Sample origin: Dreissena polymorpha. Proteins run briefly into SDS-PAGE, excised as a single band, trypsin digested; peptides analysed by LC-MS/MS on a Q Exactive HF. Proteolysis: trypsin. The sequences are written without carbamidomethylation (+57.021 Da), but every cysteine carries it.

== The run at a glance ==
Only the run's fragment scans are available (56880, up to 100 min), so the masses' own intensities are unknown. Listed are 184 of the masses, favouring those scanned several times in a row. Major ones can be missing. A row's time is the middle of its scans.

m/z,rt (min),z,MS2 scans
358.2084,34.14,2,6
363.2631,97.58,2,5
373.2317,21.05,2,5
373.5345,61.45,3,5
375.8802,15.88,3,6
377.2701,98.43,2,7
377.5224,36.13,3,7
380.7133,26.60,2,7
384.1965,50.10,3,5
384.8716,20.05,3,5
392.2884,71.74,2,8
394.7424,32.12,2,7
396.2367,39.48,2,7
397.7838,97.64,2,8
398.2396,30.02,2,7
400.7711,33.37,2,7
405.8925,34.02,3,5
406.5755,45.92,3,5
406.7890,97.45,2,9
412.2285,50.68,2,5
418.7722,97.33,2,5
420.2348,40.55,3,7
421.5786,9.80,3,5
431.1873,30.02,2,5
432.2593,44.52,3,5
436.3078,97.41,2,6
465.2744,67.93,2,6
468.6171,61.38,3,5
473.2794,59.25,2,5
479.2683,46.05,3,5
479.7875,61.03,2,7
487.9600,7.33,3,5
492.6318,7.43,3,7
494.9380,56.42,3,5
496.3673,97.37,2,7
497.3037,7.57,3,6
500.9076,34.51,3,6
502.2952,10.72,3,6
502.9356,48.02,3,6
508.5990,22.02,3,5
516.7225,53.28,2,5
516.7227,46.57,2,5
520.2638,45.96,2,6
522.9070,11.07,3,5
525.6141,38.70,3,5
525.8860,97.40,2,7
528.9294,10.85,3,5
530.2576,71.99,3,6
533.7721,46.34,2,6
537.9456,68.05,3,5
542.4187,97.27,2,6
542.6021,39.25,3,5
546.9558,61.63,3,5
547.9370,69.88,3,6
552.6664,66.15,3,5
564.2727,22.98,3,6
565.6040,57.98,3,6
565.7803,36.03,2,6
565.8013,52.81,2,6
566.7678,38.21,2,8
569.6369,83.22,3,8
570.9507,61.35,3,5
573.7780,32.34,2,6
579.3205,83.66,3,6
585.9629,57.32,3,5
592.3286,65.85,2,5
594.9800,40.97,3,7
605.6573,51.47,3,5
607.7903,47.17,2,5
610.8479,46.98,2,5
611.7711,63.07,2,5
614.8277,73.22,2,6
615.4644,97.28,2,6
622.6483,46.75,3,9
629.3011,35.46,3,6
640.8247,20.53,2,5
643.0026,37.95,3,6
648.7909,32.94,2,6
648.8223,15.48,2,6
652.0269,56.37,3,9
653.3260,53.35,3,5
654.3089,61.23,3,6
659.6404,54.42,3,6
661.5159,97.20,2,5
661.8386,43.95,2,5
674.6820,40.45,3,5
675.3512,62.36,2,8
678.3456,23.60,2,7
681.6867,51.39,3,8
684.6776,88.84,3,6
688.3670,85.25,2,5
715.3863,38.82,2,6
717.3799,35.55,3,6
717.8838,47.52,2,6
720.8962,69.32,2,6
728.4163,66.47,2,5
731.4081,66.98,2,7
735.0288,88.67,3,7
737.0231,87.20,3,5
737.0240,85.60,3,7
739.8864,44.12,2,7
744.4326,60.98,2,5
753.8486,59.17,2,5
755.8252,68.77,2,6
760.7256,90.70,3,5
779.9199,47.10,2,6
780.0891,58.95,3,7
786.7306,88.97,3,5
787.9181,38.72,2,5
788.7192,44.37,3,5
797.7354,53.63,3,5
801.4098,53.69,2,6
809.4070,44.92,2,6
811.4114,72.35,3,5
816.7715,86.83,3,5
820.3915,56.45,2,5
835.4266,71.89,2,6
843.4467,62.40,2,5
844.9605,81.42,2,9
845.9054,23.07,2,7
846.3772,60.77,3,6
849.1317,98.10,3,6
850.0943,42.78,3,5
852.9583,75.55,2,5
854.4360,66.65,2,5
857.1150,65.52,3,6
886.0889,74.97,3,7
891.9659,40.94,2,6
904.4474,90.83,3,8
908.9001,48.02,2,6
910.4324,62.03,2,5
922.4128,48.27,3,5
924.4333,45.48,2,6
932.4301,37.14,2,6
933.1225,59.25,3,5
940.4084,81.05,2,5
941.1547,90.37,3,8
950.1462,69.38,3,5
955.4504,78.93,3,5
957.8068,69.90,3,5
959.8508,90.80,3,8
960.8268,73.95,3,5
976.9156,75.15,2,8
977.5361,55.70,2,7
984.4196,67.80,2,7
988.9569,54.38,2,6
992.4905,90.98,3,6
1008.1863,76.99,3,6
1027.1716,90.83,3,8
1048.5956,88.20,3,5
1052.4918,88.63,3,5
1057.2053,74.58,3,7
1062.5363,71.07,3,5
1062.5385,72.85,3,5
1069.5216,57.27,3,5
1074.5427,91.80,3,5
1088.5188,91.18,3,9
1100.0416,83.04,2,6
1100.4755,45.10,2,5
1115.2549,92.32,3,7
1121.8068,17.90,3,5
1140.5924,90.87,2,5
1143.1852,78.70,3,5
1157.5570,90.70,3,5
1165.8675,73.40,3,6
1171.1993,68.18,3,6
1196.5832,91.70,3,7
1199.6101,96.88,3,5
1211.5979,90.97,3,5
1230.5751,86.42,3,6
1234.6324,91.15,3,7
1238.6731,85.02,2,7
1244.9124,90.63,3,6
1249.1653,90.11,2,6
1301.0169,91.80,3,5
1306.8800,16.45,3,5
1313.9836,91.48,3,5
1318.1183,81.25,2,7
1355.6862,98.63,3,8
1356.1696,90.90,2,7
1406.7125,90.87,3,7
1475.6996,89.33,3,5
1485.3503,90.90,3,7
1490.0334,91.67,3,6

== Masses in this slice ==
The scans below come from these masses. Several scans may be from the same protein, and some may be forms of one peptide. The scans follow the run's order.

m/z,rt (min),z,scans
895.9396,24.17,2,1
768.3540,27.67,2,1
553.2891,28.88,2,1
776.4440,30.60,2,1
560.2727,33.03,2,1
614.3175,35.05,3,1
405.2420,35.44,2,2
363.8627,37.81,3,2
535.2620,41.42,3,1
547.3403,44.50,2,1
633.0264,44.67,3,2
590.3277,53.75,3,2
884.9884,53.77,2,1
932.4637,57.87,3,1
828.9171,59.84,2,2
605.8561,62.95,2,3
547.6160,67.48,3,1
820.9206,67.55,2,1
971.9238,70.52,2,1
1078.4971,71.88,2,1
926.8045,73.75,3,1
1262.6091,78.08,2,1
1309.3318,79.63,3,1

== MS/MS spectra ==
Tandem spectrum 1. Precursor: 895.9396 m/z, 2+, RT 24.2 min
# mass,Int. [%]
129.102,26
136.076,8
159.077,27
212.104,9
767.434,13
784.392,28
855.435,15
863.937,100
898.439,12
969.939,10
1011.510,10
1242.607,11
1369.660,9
Putative IDs:
* VREQVGDNITEQQM[Oxidation]K (confidence 90%)
Source protein: Citrate synthase (DPMN_018783, A0A9D4NHY0)
Fragment assignments: 863.937: precursor-64^2+, 784.392: b7, 129.102: y1-18, 898.439: b8, 1011.510: b9, 1369.660: b12

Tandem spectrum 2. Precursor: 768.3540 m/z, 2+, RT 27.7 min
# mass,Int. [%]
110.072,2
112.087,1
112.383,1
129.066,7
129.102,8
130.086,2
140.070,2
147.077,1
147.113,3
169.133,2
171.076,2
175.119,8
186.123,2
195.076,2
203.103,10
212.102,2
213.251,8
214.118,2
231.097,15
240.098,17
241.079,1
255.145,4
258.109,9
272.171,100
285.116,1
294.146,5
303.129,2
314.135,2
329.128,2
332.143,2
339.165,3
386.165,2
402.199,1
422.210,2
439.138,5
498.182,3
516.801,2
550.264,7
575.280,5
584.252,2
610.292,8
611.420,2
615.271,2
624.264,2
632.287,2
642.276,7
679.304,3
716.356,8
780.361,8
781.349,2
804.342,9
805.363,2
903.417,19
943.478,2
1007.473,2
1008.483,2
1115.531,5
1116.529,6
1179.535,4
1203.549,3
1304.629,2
Putative IDs:
* EQVGDNITEQQM[Oxidation]K (confidence 99%)
Source protein: Citrate synthase (DPMN_018783, A0A9D4NHY0)
Fragment assignments: 240.098: b2-18, 258.109: b2, 716.356: y6-64, 780.361: y6, 129.102: y1-18, 550.264: y4, 1116.529: y10-64 isotope, 294.146: y2, 1115.531: y10-64, 1179.535: y10, 147.113: y1, 679.304: y5, 339.165: b3-18, 130.086: y1-17, 422.210: y3, 943.478: y8-64, 1008.483: y8 isotope, 1007.473: y8, 241.079: b2-17

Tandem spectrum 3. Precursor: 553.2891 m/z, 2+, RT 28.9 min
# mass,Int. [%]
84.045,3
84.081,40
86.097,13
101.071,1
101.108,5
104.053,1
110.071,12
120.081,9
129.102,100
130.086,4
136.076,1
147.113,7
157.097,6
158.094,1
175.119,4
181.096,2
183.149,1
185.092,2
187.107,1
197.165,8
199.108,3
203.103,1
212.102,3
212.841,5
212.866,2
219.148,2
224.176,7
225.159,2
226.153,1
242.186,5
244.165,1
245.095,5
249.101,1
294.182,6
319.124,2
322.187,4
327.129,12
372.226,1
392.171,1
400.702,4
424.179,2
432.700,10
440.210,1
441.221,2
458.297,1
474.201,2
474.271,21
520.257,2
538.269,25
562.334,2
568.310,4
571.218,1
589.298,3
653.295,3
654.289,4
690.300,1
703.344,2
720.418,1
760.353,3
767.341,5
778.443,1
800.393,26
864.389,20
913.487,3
Putative IDs:
* KLPNDPM[Oxidation]FK (confidence 99%)
Source protein: Citrate synthase (DPMN_018783, A0A9D4NHY0)
Fragment assignments: 129.102: y1-18, 84.081: immonium K-17, 800.393: y7-64, 538.269: y4, 474.271: y4-64, 864.389: y7, 86.097: immonium L/I, 327.129: internal PND, 432.700: y7^2+, 120.081: immonium F, 147.113: y1, 224.176: b2-18, 294.182: y2, 767.341: y6, 242.186: b2, 101.108: a1, 400.702: y7-64^2+, 568.310: b5, 130.086: y1-17, 653.295: y5, 589.298: y5-64, 424.179: internal PNDP, 520.257: y4-18, 225.159: b2-17, 441.221: y3, 703.344: y6-64, 104.053: immonium M, 571.218: internal PNDPM[Oxidation]

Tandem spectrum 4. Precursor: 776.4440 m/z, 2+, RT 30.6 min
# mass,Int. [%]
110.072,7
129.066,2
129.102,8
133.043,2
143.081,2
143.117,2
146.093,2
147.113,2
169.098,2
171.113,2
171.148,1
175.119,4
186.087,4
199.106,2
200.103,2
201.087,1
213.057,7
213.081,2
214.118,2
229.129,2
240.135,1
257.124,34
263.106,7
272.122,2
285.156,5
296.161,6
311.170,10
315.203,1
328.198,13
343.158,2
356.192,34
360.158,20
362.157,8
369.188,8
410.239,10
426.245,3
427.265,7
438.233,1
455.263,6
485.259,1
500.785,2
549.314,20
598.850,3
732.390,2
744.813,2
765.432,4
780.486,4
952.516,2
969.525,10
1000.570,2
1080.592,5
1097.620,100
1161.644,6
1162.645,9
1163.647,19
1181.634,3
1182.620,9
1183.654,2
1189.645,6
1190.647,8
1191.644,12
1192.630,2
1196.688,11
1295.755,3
Putative IDs:
* AGQVVPGYGHAVLRK (confidence 99%)
Source protein: Citrate synthase (DPMN_018783, A0A9D4NHY0)
Fragment assignments: 1097.620: y10, 257.124: b3, 356.192: b4, 549.314: y10^2+, 328.198: a4, 1196.688: y11, 129.102: y1-18, 427.265: a5, 110.072: immonium H, 455.263: b5, 285.156: internal GQV, 1080.592: y10-17, 780.486: y7, 186.087: internal GQ, 598.850: y11^2+, 1295.755: y12, 1000.570: y9, 129.066: b2, 500.785: y9^2+, 147.113: y1, 229.129: a3, 143.117: internal AV-28, 171.113: internal AV, 438.233: b5-17

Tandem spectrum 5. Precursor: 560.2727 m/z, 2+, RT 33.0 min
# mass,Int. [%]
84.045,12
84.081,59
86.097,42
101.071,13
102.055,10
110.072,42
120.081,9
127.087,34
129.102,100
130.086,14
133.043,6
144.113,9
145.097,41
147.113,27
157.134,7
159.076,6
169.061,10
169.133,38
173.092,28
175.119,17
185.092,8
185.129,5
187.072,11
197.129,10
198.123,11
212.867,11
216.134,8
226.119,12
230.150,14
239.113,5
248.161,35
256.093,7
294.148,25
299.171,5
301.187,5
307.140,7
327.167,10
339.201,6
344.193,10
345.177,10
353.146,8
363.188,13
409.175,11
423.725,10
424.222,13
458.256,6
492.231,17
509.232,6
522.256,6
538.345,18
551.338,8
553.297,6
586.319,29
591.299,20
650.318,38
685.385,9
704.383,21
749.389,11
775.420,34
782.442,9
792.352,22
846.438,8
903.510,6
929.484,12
Putative IDs:
* EGSPVGAIDM[Oxidation]K (confidence 99%)
Source protein: Citrate synthase (DPMN_018783, A0A9D4NHY0)
Fragment assignments: 129.102: y1-18, 84.081: immonium K-17, 86.097: immonium L/I, 650.318: y6, 586.319: y6-64, 147.113: y1, 294.148: y2, 130.086: y1-17, 230.150: y2-64, 84.045: immonium E-18, 749.389: y7, 409.175: y3, 187.072: b2, 102.055: a1, 423.725: y8^2+, 169.061: b2-18, 345.177: y3-64, 782.442: y8-64, 685.385: y7-64, 353.146: b4-18, 846.438: y8, 256.093: b3-18, 509.232: b6-18, 522.256: y4, 553.297: internal PVGAID, 159.076: a2

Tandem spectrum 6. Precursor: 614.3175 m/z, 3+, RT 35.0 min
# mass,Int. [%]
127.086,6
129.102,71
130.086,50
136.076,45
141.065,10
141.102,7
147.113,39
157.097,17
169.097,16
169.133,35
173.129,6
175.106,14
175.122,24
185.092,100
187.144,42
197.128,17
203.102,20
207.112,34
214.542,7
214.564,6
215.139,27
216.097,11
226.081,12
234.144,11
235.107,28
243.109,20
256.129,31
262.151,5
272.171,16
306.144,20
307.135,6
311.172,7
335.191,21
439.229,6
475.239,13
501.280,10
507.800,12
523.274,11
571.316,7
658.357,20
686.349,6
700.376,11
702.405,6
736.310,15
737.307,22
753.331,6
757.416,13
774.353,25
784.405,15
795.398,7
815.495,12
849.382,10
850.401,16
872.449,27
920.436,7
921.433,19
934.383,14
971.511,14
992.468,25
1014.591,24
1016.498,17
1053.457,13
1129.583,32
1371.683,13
Putative IDs:
* TTAPVNQGTVDVSHVTSK (confidence 99%)
Source protein: CAP-Gly domain-containing protein (DPMN_083284, A0A9D4BAY8)
Fragment assignments: 185.092: b2-18, 129.102: y1-18, 130.086: y1-17, 147.113: y1, 1129.583: y11, 256.129: b3-18, 872.449: y8, 335.191: y3, 658.357: y6, 203.102: b2, 784.405: y15^2+, 175.106: a2, 971.511: y9, 1371.683: y13, 757.416: y7, 523.274: y15^3+, 234.144: y2, 795.398: b16-18^2+, 311.172: internal PVN, 571.316: y5, 439.229: internal PVNQ, 686.349: y13^2+

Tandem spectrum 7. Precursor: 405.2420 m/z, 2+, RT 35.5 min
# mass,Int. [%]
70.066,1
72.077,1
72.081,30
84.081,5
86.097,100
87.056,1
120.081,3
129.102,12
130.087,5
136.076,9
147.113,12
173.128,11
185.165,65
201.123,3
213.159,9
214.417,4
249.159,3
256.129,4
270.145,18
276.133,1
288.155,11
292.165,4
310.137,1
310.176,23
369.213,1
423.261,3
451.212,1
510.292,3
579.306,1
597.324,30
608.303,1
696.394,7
Putative IDs:
* LVSSLYK (confidence 99%)
Source protein: Citrate synthase (DPMN_018783, A0A9D4NHY0)
Fragment assignments: 86.097: immonium L/I, 185.165: a2, 72.081: immonium V, 597.324: y5, 310.176: y2, 270.145: internal SSL-18, 147.113: y1, 129.102: y1-18, 173.128: internal SL-28, 288.155: internal SSL, 213.159: b2, 136.076: immonium Y, 696.394: y6, 130.087: y1-17, 84.081: immonium K-17, 292.165: y2-18, 423.261: y3, 510.292: y4, 201.123: internal SL, 369.213: b4-18

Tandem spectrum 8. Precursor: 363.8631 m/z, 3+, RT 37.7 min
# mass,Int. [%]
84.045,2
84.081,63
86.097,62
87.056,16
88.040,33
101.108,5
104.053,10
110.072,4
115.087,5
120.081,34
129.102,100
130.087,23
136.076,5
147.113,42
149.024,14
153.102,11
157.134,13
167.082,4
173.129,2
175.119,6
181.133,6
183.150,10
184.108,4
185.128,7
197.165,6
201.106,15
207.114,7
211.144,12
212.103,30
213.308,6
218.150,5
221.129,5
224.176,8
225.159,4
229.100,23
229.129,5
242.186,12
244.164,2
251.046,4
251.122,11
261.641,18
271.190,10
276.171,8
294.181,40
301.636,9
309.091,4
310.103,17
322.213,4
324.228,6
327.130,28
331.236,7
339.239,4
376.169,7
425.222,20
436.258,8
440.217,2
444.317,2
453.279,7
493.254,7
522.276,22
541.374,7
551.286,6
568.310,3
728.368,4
Against scan 3, this peptide measures about 16.00 Da lighter. Shared peaks include scan 3's b2, b5, y1 and y2. Moved by the same mass: scan 3's y3 to 425.222, y4 to 522.276.
Putative IDs:
* KLPNDPMFK (confidence 99%)
Source protein: Citrate synthase (DPMN_018783, A0A9D4NHY0)
Fragment assignments: 129.102: y1-18, 84.081: immonium K-17, 86.097: immonium L/I, 147.113: y1, 294.181: y2, 120.081: immonium F, 88.040: immonium D, 327.130: internal PND, 130.087: y1-17, 522.276: y4, 425.222: y3, 261.641: y4^2+, 87.056: immonium N, 242.186: b2, 251.122: y6^3+, 104.053: immonium M, 224.176: b2-18, 436.258: b4-17, 276.171: y2-18, 453.279: b4, 376.169: internal PMF, 551.286: b5-17, 101.108: a1, 339.239: b3, 322.213: b3-17, 225.159: b2-17, 568.310: b5, 440.217: internal LPND

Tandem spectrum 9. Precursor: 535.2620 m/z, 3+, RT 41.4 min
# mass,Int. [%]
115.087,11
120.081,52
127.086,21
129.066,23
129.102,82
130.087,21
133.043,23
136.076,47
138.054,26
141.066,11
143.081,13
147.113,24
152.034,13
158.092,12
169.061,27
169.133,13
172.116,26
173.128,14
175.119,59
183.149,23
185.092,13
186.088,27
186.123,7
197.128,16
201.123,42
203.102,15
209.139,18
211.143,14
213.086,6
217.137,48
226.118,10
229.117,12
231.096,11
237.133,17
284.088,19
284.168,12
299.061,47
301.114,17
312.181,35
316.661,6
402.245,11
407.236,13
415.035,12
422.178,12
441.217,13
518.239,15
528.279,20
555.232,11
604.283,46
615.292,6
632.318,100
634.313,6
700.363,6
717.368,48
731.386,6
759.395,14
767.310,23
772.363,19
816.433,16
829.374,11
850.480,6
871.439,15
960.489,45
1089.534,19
Putative IDs:
* GQDLTEGSVIYEHR (confidence 99%)
Source protein: CNH domain-containing protein (DPMN_090461, A0A9D4KZR8)
Fragment assignments: 175.119: y1, 717.368: y5, 136.076: immonium Y, 604.283: y4, 960.489: y8, 312.181: y2, 169.061: b2-17, 186.088: b2, 1089.534: y9, 284.088: b3-17, 301.114: b3, 816.433: y6, 441.217: y3, 158.092: a2

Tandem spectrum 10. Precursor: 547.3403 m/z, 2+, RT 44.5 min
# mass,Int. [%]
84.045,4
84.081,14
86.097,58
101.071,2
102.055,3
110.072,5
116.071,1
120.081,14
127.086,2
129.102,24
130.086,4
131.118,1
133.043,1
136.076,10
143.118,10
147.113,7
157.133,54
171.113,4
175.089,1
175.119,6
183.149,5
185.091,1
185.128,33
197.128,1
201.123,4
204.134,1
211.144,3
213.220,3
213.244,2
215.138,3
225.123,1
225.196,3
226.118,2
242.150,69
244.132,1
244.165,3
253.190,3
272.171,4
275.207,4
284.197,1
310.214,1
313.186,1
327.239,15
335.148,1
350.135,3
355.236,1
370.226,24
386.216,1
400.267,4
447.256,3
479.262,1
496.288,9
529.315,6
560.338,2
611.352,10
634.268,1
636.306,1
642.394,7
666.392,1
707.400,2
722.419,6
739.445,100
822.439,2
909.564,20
Putative IDs:
* ALGLPLERPK (confidence 99%)
Source protein: Citrate synthase (DPMN_018783, A0A9D4NHY0)
Fragment assignments: 739.445: y6, 242.150: b3, 86.097: immonium L/I, 157.133: a2, 185.128: b2, 370.226: y6^2+, 129.102: y1-18, 327.239: a4, 84.081: immonium K-17, 143.118: internal LG-28, 496.288: internal PLER, 642.394: y5, 147.113: y1, 722.419: y6-17, 183.149: internal LP-28, 400.267: y3, 171.113: internal LG, 130.086: y1-17, 84.045: immonium E-18, 244.165: y2, 211.144: internal LP, 102.055: immonium E, 355.236: b4, 313.186: y5-17^2+, 284.197: internal LGL

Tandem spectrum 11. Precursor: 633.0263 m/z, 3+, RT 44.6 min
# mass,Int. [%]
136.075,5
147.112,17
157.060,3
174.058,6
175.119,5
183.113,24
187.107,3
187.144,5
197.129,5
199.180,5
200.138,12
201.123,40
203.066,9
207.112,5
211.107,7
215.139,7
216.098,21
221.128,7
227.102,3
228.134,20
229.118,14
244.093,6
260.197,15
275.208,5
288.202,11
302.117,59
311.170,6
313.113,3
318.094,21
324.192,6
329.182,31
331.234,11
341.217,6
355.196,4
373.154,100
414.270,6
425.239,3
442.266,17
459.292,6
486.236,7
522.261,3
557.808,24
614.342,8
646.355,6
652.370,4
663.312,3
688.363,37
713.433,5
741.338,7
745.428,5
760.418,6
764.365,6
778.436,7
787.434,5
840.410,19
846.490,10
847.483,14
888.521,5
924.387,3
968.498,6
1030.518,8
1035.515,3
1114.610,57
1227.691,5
Putative IDs:
* EVLTNLIPEKQEEVKK (confidence 99%)
Source protein: Citrate synthase (DPMN_018783, A0A9D4NHY0)
Fragment assignments: 1114.610: y9, 201.123: a2, 329.182: internal LTN, 557.808: y9^2+, 147.112: y1, 442.266: internal LTNL, 229.118: b2, 778.436: y13^2+, 741.338: internal PEKQEE, 211.107: b2-18, 760.418: y6, 324.192: b3-18, 311.170: internal LTN-18, 341.217: internal NLI, 275.208: y2, 1227.691: y10, 888.521: y7, 355.196: internal PEK, 652.370: b6-18, 425.239: b4-18

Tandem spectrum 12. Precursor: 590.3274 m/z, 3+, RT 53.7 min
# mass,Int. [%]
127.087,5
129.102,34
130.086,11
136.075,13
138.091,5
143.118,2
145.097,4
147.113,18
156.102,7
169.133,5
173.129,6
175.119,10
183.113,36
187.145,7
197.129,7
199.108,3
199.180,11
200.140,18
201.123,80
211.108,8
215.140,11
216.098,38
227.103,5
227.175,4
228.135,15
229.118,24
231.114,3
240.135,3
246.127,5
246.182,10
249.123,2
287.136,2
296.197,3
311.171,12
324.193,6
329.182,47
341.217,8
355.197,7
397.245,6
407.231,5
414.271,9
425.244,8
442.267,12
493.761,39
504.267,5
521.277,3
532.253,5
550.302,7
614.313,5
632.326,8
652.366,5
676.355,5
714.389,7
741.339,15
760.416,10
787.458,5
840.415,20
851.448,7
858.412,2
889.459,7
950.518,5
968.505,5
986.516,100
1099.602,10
Against scan 11, this peptide measures about 128.10 Da lighter. Recurring here: that scan's b2 and y1. Shifted by that mass, divided by the ion's charge: that scan's y6 to 632.326 (y5 here), y7 to 760.416 (y6 here), y9 to 986.516 (y8 here), y9^2+ to 493.761 (y8^2+ here), y10 to 1099.602 (y9 here).
Putative IDs:
* EVLTNLIPEKQEEVK (confidence 99%)
Source protein: Citrate synthase (DPMN_018783, A0A9D4NHY0)
Fragment assignments: 986.516: y8, 201.123: a2, 329.182: internal LTN, 493.761: y8^2+, 216.098: internal TN, 129.102: y1-18, 229.118: b2, 200.140: internal NL-28, 147.113: y1, 228.135: internal NL, 741.339: internal PEKQEE, 311.171: internal LTN-18, 442.267: internal LTNL, 130.086: y1-17, 215.140: internal LT, 199.180: internal LI-28, 760.416: y6, 1099.602: y9, 246.182: y2, 425.244: b4-18, 632.326: y5, 341.217: internal NLI, 211.108: b2-18, 889.459: y7, 187.145: internal LT-28, 714.389: y12^2+, 197.129: internal LT-18, 355.197: internal PEK, 550.302: y9^2+, 324.193: b3-18, 968.505: y8-18, 227.103: internal PE, 614.313: y5-18, 652.366: b6-18, 504.267: y4, 227.175: internal LI, 199.108: internal PE-28

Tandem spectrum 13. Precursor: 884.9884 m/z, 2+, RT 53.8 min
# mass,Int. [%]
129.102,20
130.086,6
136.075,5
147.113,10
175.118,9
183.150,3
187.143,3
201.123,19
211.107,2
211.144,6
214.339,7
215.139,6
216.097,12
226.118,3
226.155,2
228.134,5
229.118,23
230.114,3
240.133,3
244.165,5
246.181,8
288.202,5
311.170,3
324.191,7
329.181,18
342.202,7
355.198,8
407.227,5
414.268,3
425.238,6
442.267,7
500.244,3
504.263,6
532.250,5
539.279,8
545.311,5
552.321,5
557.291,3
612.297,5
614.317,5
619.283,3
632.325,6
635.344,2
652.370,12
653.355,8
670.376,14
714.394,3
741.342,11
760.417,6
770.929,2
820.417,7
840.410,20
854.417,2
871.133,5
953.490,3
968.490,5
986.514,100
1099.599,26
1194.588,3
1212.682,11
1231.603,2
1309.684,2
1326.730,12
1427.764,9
The same neutral mass as scan 12, at another charge and at about the same time. Shared peaks include that scan's y1, y2, y4, y5, y6, y8, y9 and y12^2+.
Putative IDs:
* EVLTNLIPEKQEEVK (confidence 99%)
Source protein: Citrate synthase (DPMN_018783, A0A9D4NHY0)
Fragment assignments: 986.514: y8, 1099.599: y9, 229.118: b2, 129.102: y1-18, 201.123: a2, 329.181: internal LTN, 670.376: b6, 216.097: internal TN, 652.370: b6-18, 1326.730: y11, 741.342: internal PEKQEE, 1212.682: y10, 147.113: y1, 1427.764: y12, 355.198: internal PEK, 246.181: y2, 653.355: b6-17, 539.279: b5-18, 442.267: internal LTNL, 342.202: b3, 324.191: b3-18, 215.139: internal LT, 504.263: y4, 632.325: y5, 425.238: b4-18, 760.417: y6, 130.086: y1-17, 211.144: internal IP, 614.317: y5-18, 228.134: internal NL, 612.297: internal PEKQE, 557.291: b5, 183.150: internal IP-28, 187.143: internal LT-28, 714.394: y12^2+, 311.170: internal LTN-18, 211.107: b2-18, 770.929: y13^2+

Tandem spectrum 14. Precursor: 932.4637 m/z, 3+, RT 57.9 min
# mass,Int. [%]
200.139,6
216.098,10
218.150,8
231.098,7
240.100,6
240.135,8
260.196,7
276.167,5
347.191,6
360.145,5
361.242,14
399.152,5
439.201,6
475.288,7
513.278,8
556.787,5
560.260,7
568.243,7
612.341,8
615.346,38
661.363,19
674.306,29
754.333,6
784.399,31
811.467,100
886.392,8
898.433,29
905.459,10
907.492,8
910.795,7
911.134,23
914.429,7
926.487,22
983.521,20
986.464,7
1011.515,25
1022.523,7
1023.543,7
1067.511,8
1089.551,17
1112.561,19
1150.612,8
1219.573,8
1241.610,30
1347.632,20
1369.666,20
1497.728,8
Putative IDs:
* VREQVGDNITEQQM[Oxidation]KDFVWNTLK isolated at M+1 (confidence 98%)
Source protein: Citrate synthase (DPMN_018783, A0A9D4NHY0)
Fragment assignments: 784.399: b7, 1241.610: b11, 898.433: b8, 1011.515: b9, 911.134: precursor-64^3+ isotope, 983.521: a9, 1369.666: b12, 1112.561: b10, 661.363: y5, 361.242: y3, 1497.728: b13, 513.278: b4, 907.492: y7, 1067.511: b18^2+, 612.341: b5, 1150.612: y9, 1022.523: y8, 910.795: precursor-64^3+, 475.288: y4, 260.196: y2, 556.787: b10^2+

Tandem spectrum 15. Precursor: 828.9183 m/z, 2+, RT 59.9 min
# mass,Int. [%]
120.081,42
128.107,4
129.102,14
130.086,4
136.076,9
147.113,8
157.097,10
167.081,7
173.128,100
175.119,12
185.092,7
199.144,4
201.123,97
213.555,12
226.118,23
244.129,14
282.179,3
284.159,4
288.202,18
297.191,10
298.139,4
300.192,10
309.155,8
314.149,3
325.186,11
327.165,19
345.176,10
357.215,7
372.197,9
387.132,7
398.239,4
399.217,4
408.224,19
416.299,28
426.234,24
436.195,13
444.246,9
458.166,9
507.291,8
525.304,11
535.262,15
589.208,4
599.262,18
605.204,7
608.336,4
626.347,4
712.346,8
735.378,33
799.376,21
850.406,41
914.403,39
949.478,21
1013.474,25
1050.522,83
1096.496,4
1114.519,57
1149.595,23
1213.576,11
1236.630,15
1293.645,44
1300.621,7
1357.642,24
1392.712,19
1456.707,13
Putative IDs:
* TVVGSVTVDSIYGGM[Oxidation]R (confidence 99%)
Source protein: Citrate synthase (DPMN_018783, A0A9D4NHY0)
Fragment assignments: 173.128: a2, 201.123: b2, 1050.522: y10-64, 1114.519: y10, 1293.645: y13-64, 850.406: y8-64, 914.403: y8, 735.378: y7-64, 1013.474: y9, 426.234: b5-18, 1357.642: y13, 226.118: internal VGS-18, 1149.595: y11-64, 949.478: y9-64, 799.376: y7, 1392.712: y14-64, 599.262: y5, 1236.630: y12-64, 535.262: y5-64, 129.102: internal VG-28, 244.129: internal VGS, 436.195: y4, 1456.707: y14, 175.119: y1, 525.304: b6-18, 157.097: internal VG, 345.176: internal GSVT, 300.192: b3, 444.246: b5, 136.076: immonium Y, 372.197: y4-64, 712.346: y6, 357.215: b4, 1300.621: y12, 199.144: internal VV, 626.347: b7-18, 282.179: b3-18

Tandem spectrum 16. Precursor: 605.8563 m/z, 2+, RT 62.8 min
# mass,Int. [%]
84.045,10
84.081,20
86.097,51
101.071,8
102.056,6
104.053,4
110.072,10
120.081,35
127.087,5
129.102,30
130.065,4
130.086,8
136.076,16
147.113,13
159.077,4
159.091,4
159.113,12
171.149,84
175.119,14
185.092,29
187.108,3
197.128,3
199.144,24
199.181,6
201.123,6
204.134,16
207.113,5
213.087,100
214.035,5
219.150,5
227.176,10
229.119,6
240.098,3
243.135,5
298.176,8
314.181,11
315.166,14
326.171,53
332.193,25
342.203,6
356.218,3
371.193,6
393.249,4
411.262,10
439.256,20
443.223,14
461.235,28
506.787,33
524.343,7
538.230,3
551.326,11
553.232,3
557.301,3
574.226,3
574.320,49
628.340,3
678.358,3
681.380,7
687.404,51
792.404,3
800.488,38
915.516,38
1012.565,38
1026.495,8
Putative IDs:
* VVPDILLEQGK (confidence 99%)
Source protein: Citrate synthase (DPMN_018783, A0A9D4NHY0)
Fragment assignments: 213.087: internal PD, 171.149: a2, 326.171: internal PDI, 86.097: immonium L/I, 687.404: y6, 574.320: y5, 800.488: y7, 1012.565: y9, 915.516: y8, 506.787: y9^2+, 129.102: y1-18, 185.092: internal PD-28, 461.235: y4, 332.193: y3, 199.144: b2, 439.256: internal PDIL, 84.081: immonium K-17, 204.134: y2, 443.223: y4-18, 315.166: y3-17, 147.113: y1, 314.181: y3-18, 84.045: immonium E-18, 227.176: internal IL, 101.071: immonium Q, 130.086: y1-17, 681.380: internal PDILLE, 342.203: internal DIL, 201.123: internal DI-28, 229.119: internal DI, 199.181: internal IL-28, 371.193: internal LEQ, 102.056: immonium E, 243.135: internal LE, 187.108: y2-17, 197.128: internal VP, 356.218: internal LLE

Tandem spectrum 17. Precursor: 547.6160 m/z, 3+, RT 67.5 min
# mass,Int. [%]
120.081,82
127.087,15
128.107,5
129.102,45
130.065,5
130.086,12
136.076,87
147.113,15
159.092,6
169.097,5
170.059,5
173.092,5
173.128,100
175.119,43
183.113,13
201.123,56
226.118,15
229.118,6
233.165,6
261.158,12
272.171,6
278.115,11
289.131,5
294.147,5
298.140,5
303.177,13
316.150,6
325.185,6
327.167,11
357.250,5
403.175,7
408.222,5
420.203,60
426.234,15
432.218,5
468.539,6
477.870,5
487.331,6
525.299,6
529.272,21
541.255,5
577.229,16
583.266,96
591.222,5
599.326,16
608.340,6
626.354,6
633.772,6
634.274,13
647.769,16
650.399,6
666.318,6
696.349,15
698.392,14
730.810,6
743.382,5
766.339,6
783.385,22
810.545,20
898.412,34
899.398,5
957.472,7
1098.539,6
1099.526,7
Compared with scan 15, this peptide measures about 16.00 Da lighter. Shared peaks include scan 15's b2 and y1. Shifted by that mass: that scan's y4 to 420.203, y5 to 583.266, y6 to 696.349, y7 to 783.385, y8 to 898.412.
Putative IDs:
* TVVGSVTVDSIYGGMR (confidence 99%)
Source protein: Citrate synthase (DPMN_018783, A0A9D4NHY0)
Fragment assignments: 173.128: a2, 583.266: y5, 136.076: immonium Y, 420.203: y4, 201.123: b2, 175.119: y1, 898.412: y8, 783.385: y7, 426.234: b5-18, 696.349: y6, 183.113: b2-18, 278.115: internal YGG, 403.175: y4-17, 525.299: b6-18, 626.354: b7-18, 316.150: internal TVD, 289.131: y2-17, 298.140: internal TVD-18, 541.255: y10-17^2+

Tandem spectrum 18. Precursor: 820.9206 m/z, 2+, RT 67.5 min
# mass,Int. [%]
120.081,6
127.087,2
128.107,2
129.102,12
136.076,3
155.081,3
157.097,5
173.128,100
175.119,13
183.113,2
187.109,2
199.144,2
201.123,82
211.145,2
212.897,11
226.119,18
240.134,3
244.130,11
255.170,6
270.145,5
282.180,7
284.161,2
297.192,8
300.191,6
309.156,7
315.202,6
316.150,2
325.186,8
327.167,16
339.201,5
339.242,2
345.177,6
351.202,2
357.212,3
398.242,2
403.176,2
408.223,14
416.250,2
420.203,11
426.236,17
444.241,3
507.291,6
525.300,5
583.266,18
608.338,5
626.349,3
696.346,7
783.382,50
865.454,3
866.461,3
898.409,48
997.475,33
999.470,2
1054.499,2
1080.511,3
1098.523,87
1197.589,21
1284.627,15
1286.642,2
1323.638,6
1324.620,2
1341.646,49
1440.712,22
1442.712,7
Same neutral mass as scan 17, in a different charge state and at about the same time. The peaks in common include scan 17's b2, y1, y4, y5, y6, y7 and y8.
Putative IDs:
* TVVGSVTVDSIYGGMR (confidence 99%)
Source protein: Citrate synthase (DPMN_018783, A0A9D4NHY0)
Fragment assignments: 173.128: a2, 1098.523: y10, 201.123: b2, 783.382: y7, 1341.646: y13, 898.409: y8, 997.475: y9, 1440.712: y14, 1197.589: y11, 226.119: internal VGS-18, 583.266: y5, 426.236: b5-18, 1284.627: y12, 175.119: y1, 129.102: internal VG-28, 244.130: internal VGS, 420.203: y4, 282.180: b3-18, 696.346: y6, 1323.638: y13-18, 300.191: b3, 345.177: internal GSVT, 525.300: b6-18, 157.097: internal VG, 339.201: b4-18, 444.241: b5, 1080.511: y10-18, 136.076: immonium Y, 357.212: b4, 626.349: b7-18, 403.176: y4-17, 183.113: b2-18, 1324.620: y13-17, 416.250: a5, 187.109: internal SV, 199.144: internal VV, 316.150: internal TVD

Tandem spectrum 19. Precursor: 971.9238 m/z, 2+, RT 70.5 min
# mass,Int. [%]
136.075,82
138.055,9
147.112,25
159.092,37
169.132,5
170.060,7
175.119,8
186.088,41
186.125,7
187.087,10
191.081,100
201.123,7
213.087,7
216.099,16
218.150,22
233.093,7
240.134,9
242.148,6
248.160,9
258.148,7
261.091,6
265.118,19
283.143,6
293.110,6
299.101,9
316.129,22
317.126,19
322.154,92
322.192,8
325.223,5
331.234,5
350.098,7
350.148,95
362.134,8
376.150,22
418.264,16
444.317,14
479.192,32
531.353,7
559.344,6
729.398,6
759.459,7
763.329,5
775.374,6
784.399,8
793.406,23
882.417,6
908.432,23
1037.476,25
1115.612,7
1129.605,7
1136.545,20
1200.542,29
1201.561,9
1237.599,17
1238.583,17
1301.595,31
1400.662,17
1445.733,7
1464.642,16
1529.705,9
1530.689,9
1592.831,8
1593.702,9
Putative IDs:
* YWEYTYEDSM[Oxidation]DLIAK (confidence 99%)
Source protein: Citrate synthase (DPMN_018783, A0A9D4NHY0)
Fragment assignments: 350.148: b2, 322.154: a2, 136.075: immonium Y, 159.092: immonium W, 479.192: b3, 1301.595: y11, 1200.542: y10, 147.112: y1, 1037.476: y9, 908.432: y8, 793.406: y7, 316.129: internal WE, 218.150: y2, 1136.545: y10-64, 265.118: internal YT, 1237.599: y11-64, 1400.662: y12-64, 1464.642: y12, 444.317: y4, 1529.705: y13-64, 1593.702: y13, 350.098: internal DSM[Oxidation], 201.123: y2-17, 293.110: internal EY, 559.344: y5, 331.234: y3
Looks chimeric with: ANMEKPIPVKNVFSQDENIDIIGITK [z=3] - 186.088: b2, 248.160: y2, 317.126: b3, 418.264: y4, 759.459: y7, 784.399: b7

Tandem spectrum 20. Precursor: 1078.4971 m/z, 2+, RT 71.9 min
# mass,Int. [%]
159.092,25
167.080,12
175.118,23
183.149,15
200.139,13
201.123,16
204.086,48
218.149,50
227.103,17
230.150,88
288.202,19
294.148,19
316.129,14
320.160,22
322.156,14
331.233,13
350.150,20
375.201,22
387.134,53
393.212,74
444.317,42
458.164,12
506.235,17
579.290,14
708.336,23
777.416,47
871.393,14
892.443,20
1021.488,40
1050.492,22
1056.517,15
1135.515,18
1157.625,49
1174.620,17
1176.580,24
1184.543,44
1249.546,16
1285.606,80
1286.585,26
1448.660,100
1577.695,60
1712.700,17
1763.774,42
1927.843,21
Compared with scan 19, the neutral mass is about 213.15 Da heavier. Shared peaks include scan 19's y2, y3 and y4.
Putative IDs:
* TKYWEYTYEDSMDLIAK (confidence 99%)
Source protein: Citrate synthase (DPMN_018783, A0A9D4NHY0)
Fragment assignments: 1448.660: y12, 230.150: b2, 1285.606: y11, 393.212: b3, 1577.695: y13, 218.149: y2, 777.416: y7, 1184.543: y10, 444.317: y4, 1763.774: y14, 1021.488: y9, 159.092: immonium W, 708.336: b5, 375.201: b3-18, 350.150: internal YW, 892.443: y8, 1135.515: b8, 1712.700: b13, 201.123: y2-17, 871.393: b6, 322.156: internal YW-28, 579.290: b4, 316.129: internal WE, 331.233: y3, 200.139: y2-18

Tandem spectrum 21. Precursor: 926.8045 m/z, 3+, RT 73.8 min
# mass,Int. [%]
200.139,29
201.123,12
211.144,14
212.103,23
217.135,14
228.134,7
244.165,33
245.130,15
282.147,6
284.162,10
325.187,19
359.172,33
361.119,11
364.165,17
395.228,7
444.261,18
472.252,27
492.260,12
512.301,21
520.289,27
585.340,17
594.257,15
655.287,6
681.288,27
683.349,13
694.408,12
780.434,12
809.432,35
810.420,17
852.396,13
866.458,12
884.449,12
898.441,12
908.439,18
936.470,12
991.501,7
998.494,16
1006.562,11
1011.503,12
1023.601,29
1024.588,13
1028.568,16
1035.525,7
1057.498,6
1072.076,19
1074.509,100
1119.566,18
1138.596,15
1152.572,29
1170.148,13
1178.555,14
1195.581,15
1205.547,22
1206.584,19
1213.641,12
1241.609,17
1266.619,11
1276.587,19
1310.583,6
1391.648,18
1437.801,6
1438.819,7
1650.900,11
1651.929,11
Putative IDs:
* VREQVGDNITEQQMKDFVWNTLK (confidence 60%)
Source protein: Citrate synthase (DPMN_018783, A0A9D4NHY0), if the peptide is right
Fragment assignments: 1152.572: b19^2+, 1241.609: b11, 898.441: b8, 884.449: y14^2+, 1011.503: b9

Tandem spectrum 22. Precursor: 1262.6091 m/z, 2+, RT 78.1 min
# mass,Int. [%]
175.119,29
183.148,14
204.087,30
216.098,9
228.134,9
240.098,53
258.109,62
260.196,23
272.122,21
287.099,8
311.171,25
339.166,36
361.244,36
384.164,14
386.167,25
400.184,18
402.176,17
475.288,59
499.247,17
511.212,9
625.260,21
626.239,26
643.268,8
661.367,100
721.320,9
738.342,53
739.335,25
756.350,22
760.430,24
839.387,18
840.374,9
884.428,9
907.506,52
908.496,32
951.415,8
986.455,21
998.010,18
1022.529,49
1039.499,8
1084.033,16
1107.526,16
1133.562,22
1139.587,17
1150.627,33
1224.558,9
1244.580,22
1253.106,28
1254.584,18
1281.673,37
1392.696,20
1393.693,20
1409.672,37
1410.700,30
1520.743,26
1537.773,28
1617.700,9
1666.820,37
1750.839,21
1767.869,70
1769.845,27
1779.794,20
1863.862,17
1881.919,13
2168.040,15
Putative IDs:
* EQVGDNITEQQMKDFVWNTLK isolated at M+1 (confidence 90%)
Source protein: Citrate synthase (DPMN_018783, A0A9D4NHY0)
Fragment assignments: 661.367: y5, 1767.869: y14, 258.109: b2, 475.288: y4, 240.098: b2-18, 738.342: b7-18, 907.506: y7, 1022.529: y8, 1666.820: y13, 1281.673: y10, 339.166: b3-18, 361.244: y3, 1150.627: y9, 1253.106: precursor-18^2+, 1537.773: y12, 1520.743: y12-17, 626.239: b6-17, 739.335: b7-17, 386.167: internal EQQ, 760.430: y6, 260.196: y2, 756.350: b7, 1133.562: y19^2+, 1750.839: y14-17, 986.455: b9, 625.260: b6-18, 272.122: internal VGD, 1393.693: y11-17 isotope, 1392.696: y11-17, 400.184: internal QVGD, 998.010: y16^2+, 839.387: b8-18, 402.176: internal WNT, 1084.033: y18^2+, 384.164: internal WNT-18, 840.374: b8-17, 511.212: b5-18, 884.428: y14^2+, 1224.558: b11-18, 216.098: internal NT, 228.134: internal QV, 643.268: b6, 287.099: internal GDN

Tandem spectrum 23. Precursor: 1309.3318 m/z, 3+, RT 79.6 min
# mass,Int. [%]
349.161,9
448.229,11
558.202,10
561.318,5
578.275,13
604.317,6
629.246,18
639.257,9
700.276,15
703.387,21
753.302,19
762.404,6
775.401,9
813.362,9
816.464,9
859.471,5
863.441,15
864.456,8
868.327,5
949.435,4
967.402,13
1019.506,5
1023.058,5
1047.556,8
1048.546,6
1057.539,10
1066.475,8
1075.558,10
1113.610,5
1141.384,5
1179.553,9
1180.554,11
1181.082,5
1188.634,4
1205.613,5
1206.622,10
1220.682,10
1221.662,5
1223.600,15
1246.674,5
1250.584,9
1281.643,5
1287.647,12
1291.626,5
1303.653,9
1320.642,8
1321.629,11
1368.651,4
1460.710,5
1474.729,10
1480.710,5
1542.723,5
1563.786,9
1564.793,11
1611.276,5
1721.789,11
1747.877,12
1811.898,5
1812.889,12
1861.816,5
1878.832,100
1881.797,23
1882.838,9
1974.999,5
Putative IDs:
* AAIPNHVIQMLNNFPSNLHPM[Oxidation]SQFSAAITALNTESK isolated at M+3 (confidence 80%)
Source protein: Citrate synthase (DPMN_018783, A0A9D4NHY0), if the peptide is right
Fragment assignments: 703.387: b7, 863.441: y8, 578.275: y5, 1812.889: y17 isotope, 1747.877: b16, 448.229: internal PNHV, 1180.554: y22^2+, 1564.793: b14 isotope, 1057.539: b10-18, 1075.558: b10, 1206.622: y12 isotope, 1563.786: b14, 775.401: y15-18^2+, 816.464: b8, 349.161: internal PNH, 1047.556: y10, 604.317: b6, 762.404: y7, 1205.613: y12, 1811.898: y17, 1974.999: b18, 1188.634: b11

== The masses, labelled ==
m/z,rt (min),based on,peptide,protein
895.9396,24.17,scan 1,VREQVGDNITEQQM[Oxidation]K,Citrate synthase (A0A9D4NHY0)
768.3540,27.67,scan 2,EQVGDNITEQQM[Oxidation]K,Citrate synthase (A0A9D4NHY0)
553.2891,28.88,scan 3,KLPNDPM[Oxidation]FK,Citrate synthase (A0A9D4NHY0)
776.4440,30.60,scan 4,AGQVVPGYGHAVLRK,Citrate synthase (A0A9D4NHY0)
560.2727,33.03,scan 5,EGSPVGAIDM[Oxidation]K,Citrate synthase (A0A9D4NHY0)
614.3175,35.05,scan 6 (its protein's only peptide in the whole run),TTAPVNQGTVDVSHVTSK,CAP-Gly domain-containing protein (A0A9D4BAY8) (rests on one peptide)
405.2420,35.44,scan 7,LVSSLYK,Citrate synthase (A0A9D4NHY0)
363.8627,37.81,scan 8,KLPNDPMFK,Citrate synthase (A0A9D4NHY0)
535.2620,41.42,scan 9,GQDLTEGSVIYEHR,CNH domain-containing protein (A0A9D4KZR8)
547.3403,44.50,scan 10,ALGLPLERPK,Citrate synthase (A0A9D4NHY0)
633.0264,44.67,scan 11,EVLTNLIPEKQEEVKK,Citrate synthase (A0A9D4NHY0)
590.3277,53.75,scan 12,EVLTNLIPEKQEEVK,Citrate synthase (A0A9D4NHY0)
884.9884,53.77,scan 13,EVLTNLIPEKQEEVK,Citrate synthase (A0A9D4NHY0)
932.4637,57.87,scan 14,VREQVGDNITEQQM[Oxidation]KDFVWNTLK isolated at M+1,Citrate synthase (A0A9D4NHY0)
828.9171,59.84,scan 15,TVVGSVTVDSIYGGM[Oxidation]R,Citrate synthase (A0A9D4NHY0)
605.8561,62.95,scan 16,VVPDILLEQGK,Citrate synthase (A0A9D4NHY0)
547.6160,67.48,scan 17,TVVGSVTVDSIYGGMR,Citrate synthase (A0A9D4NHY0)
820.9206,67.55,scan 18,TVVGSVTVDSIYGGMR,Citrate synthase (A0A9D4NHY0)
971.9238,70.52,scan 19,YWEYTYEDSM[Oxidation]DLIAK,Citrate synthase (A0A9D4NHY0)
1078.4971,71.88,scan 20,TKYWEYTYEDSMDLIAK,Citrate synthase (A0A9D4NHY0)
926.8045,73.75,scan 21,VREQVGDNITEQQMKDFVWNTLK (uncertain),"Citrate synthase (A0A9D4NHY0), if the peptide is right"
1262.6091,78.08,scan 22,EQVGDNITEQQMKDFVWNTLK isolated at M+1,Citrate synthase (A0A9D4NHY0)
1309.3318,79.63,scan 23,AAIPNHVIQMLNNFPSNLHPM[Oxidation]SQFSAAITALNTESK isolated at M+3 (uncertain),"Citrate synthase (A0A9D4NHY0), if the peptide is right"

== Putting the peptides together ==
- Scans 1, 2, 3, 4, 5, 7, 8, 10, 11, 12, 13, 14, 15, 16, 17, 18, 19, 20 and 22: 15 peptides of Citrate synthase (DPMN_018783, A0A9D4NHY0). These scans cover residues 34-49, 57-72, 193-209, 224-234, 316-353, 368-394 and 442-451 of its 467 residues. Scans 21 and 23 may belong here too.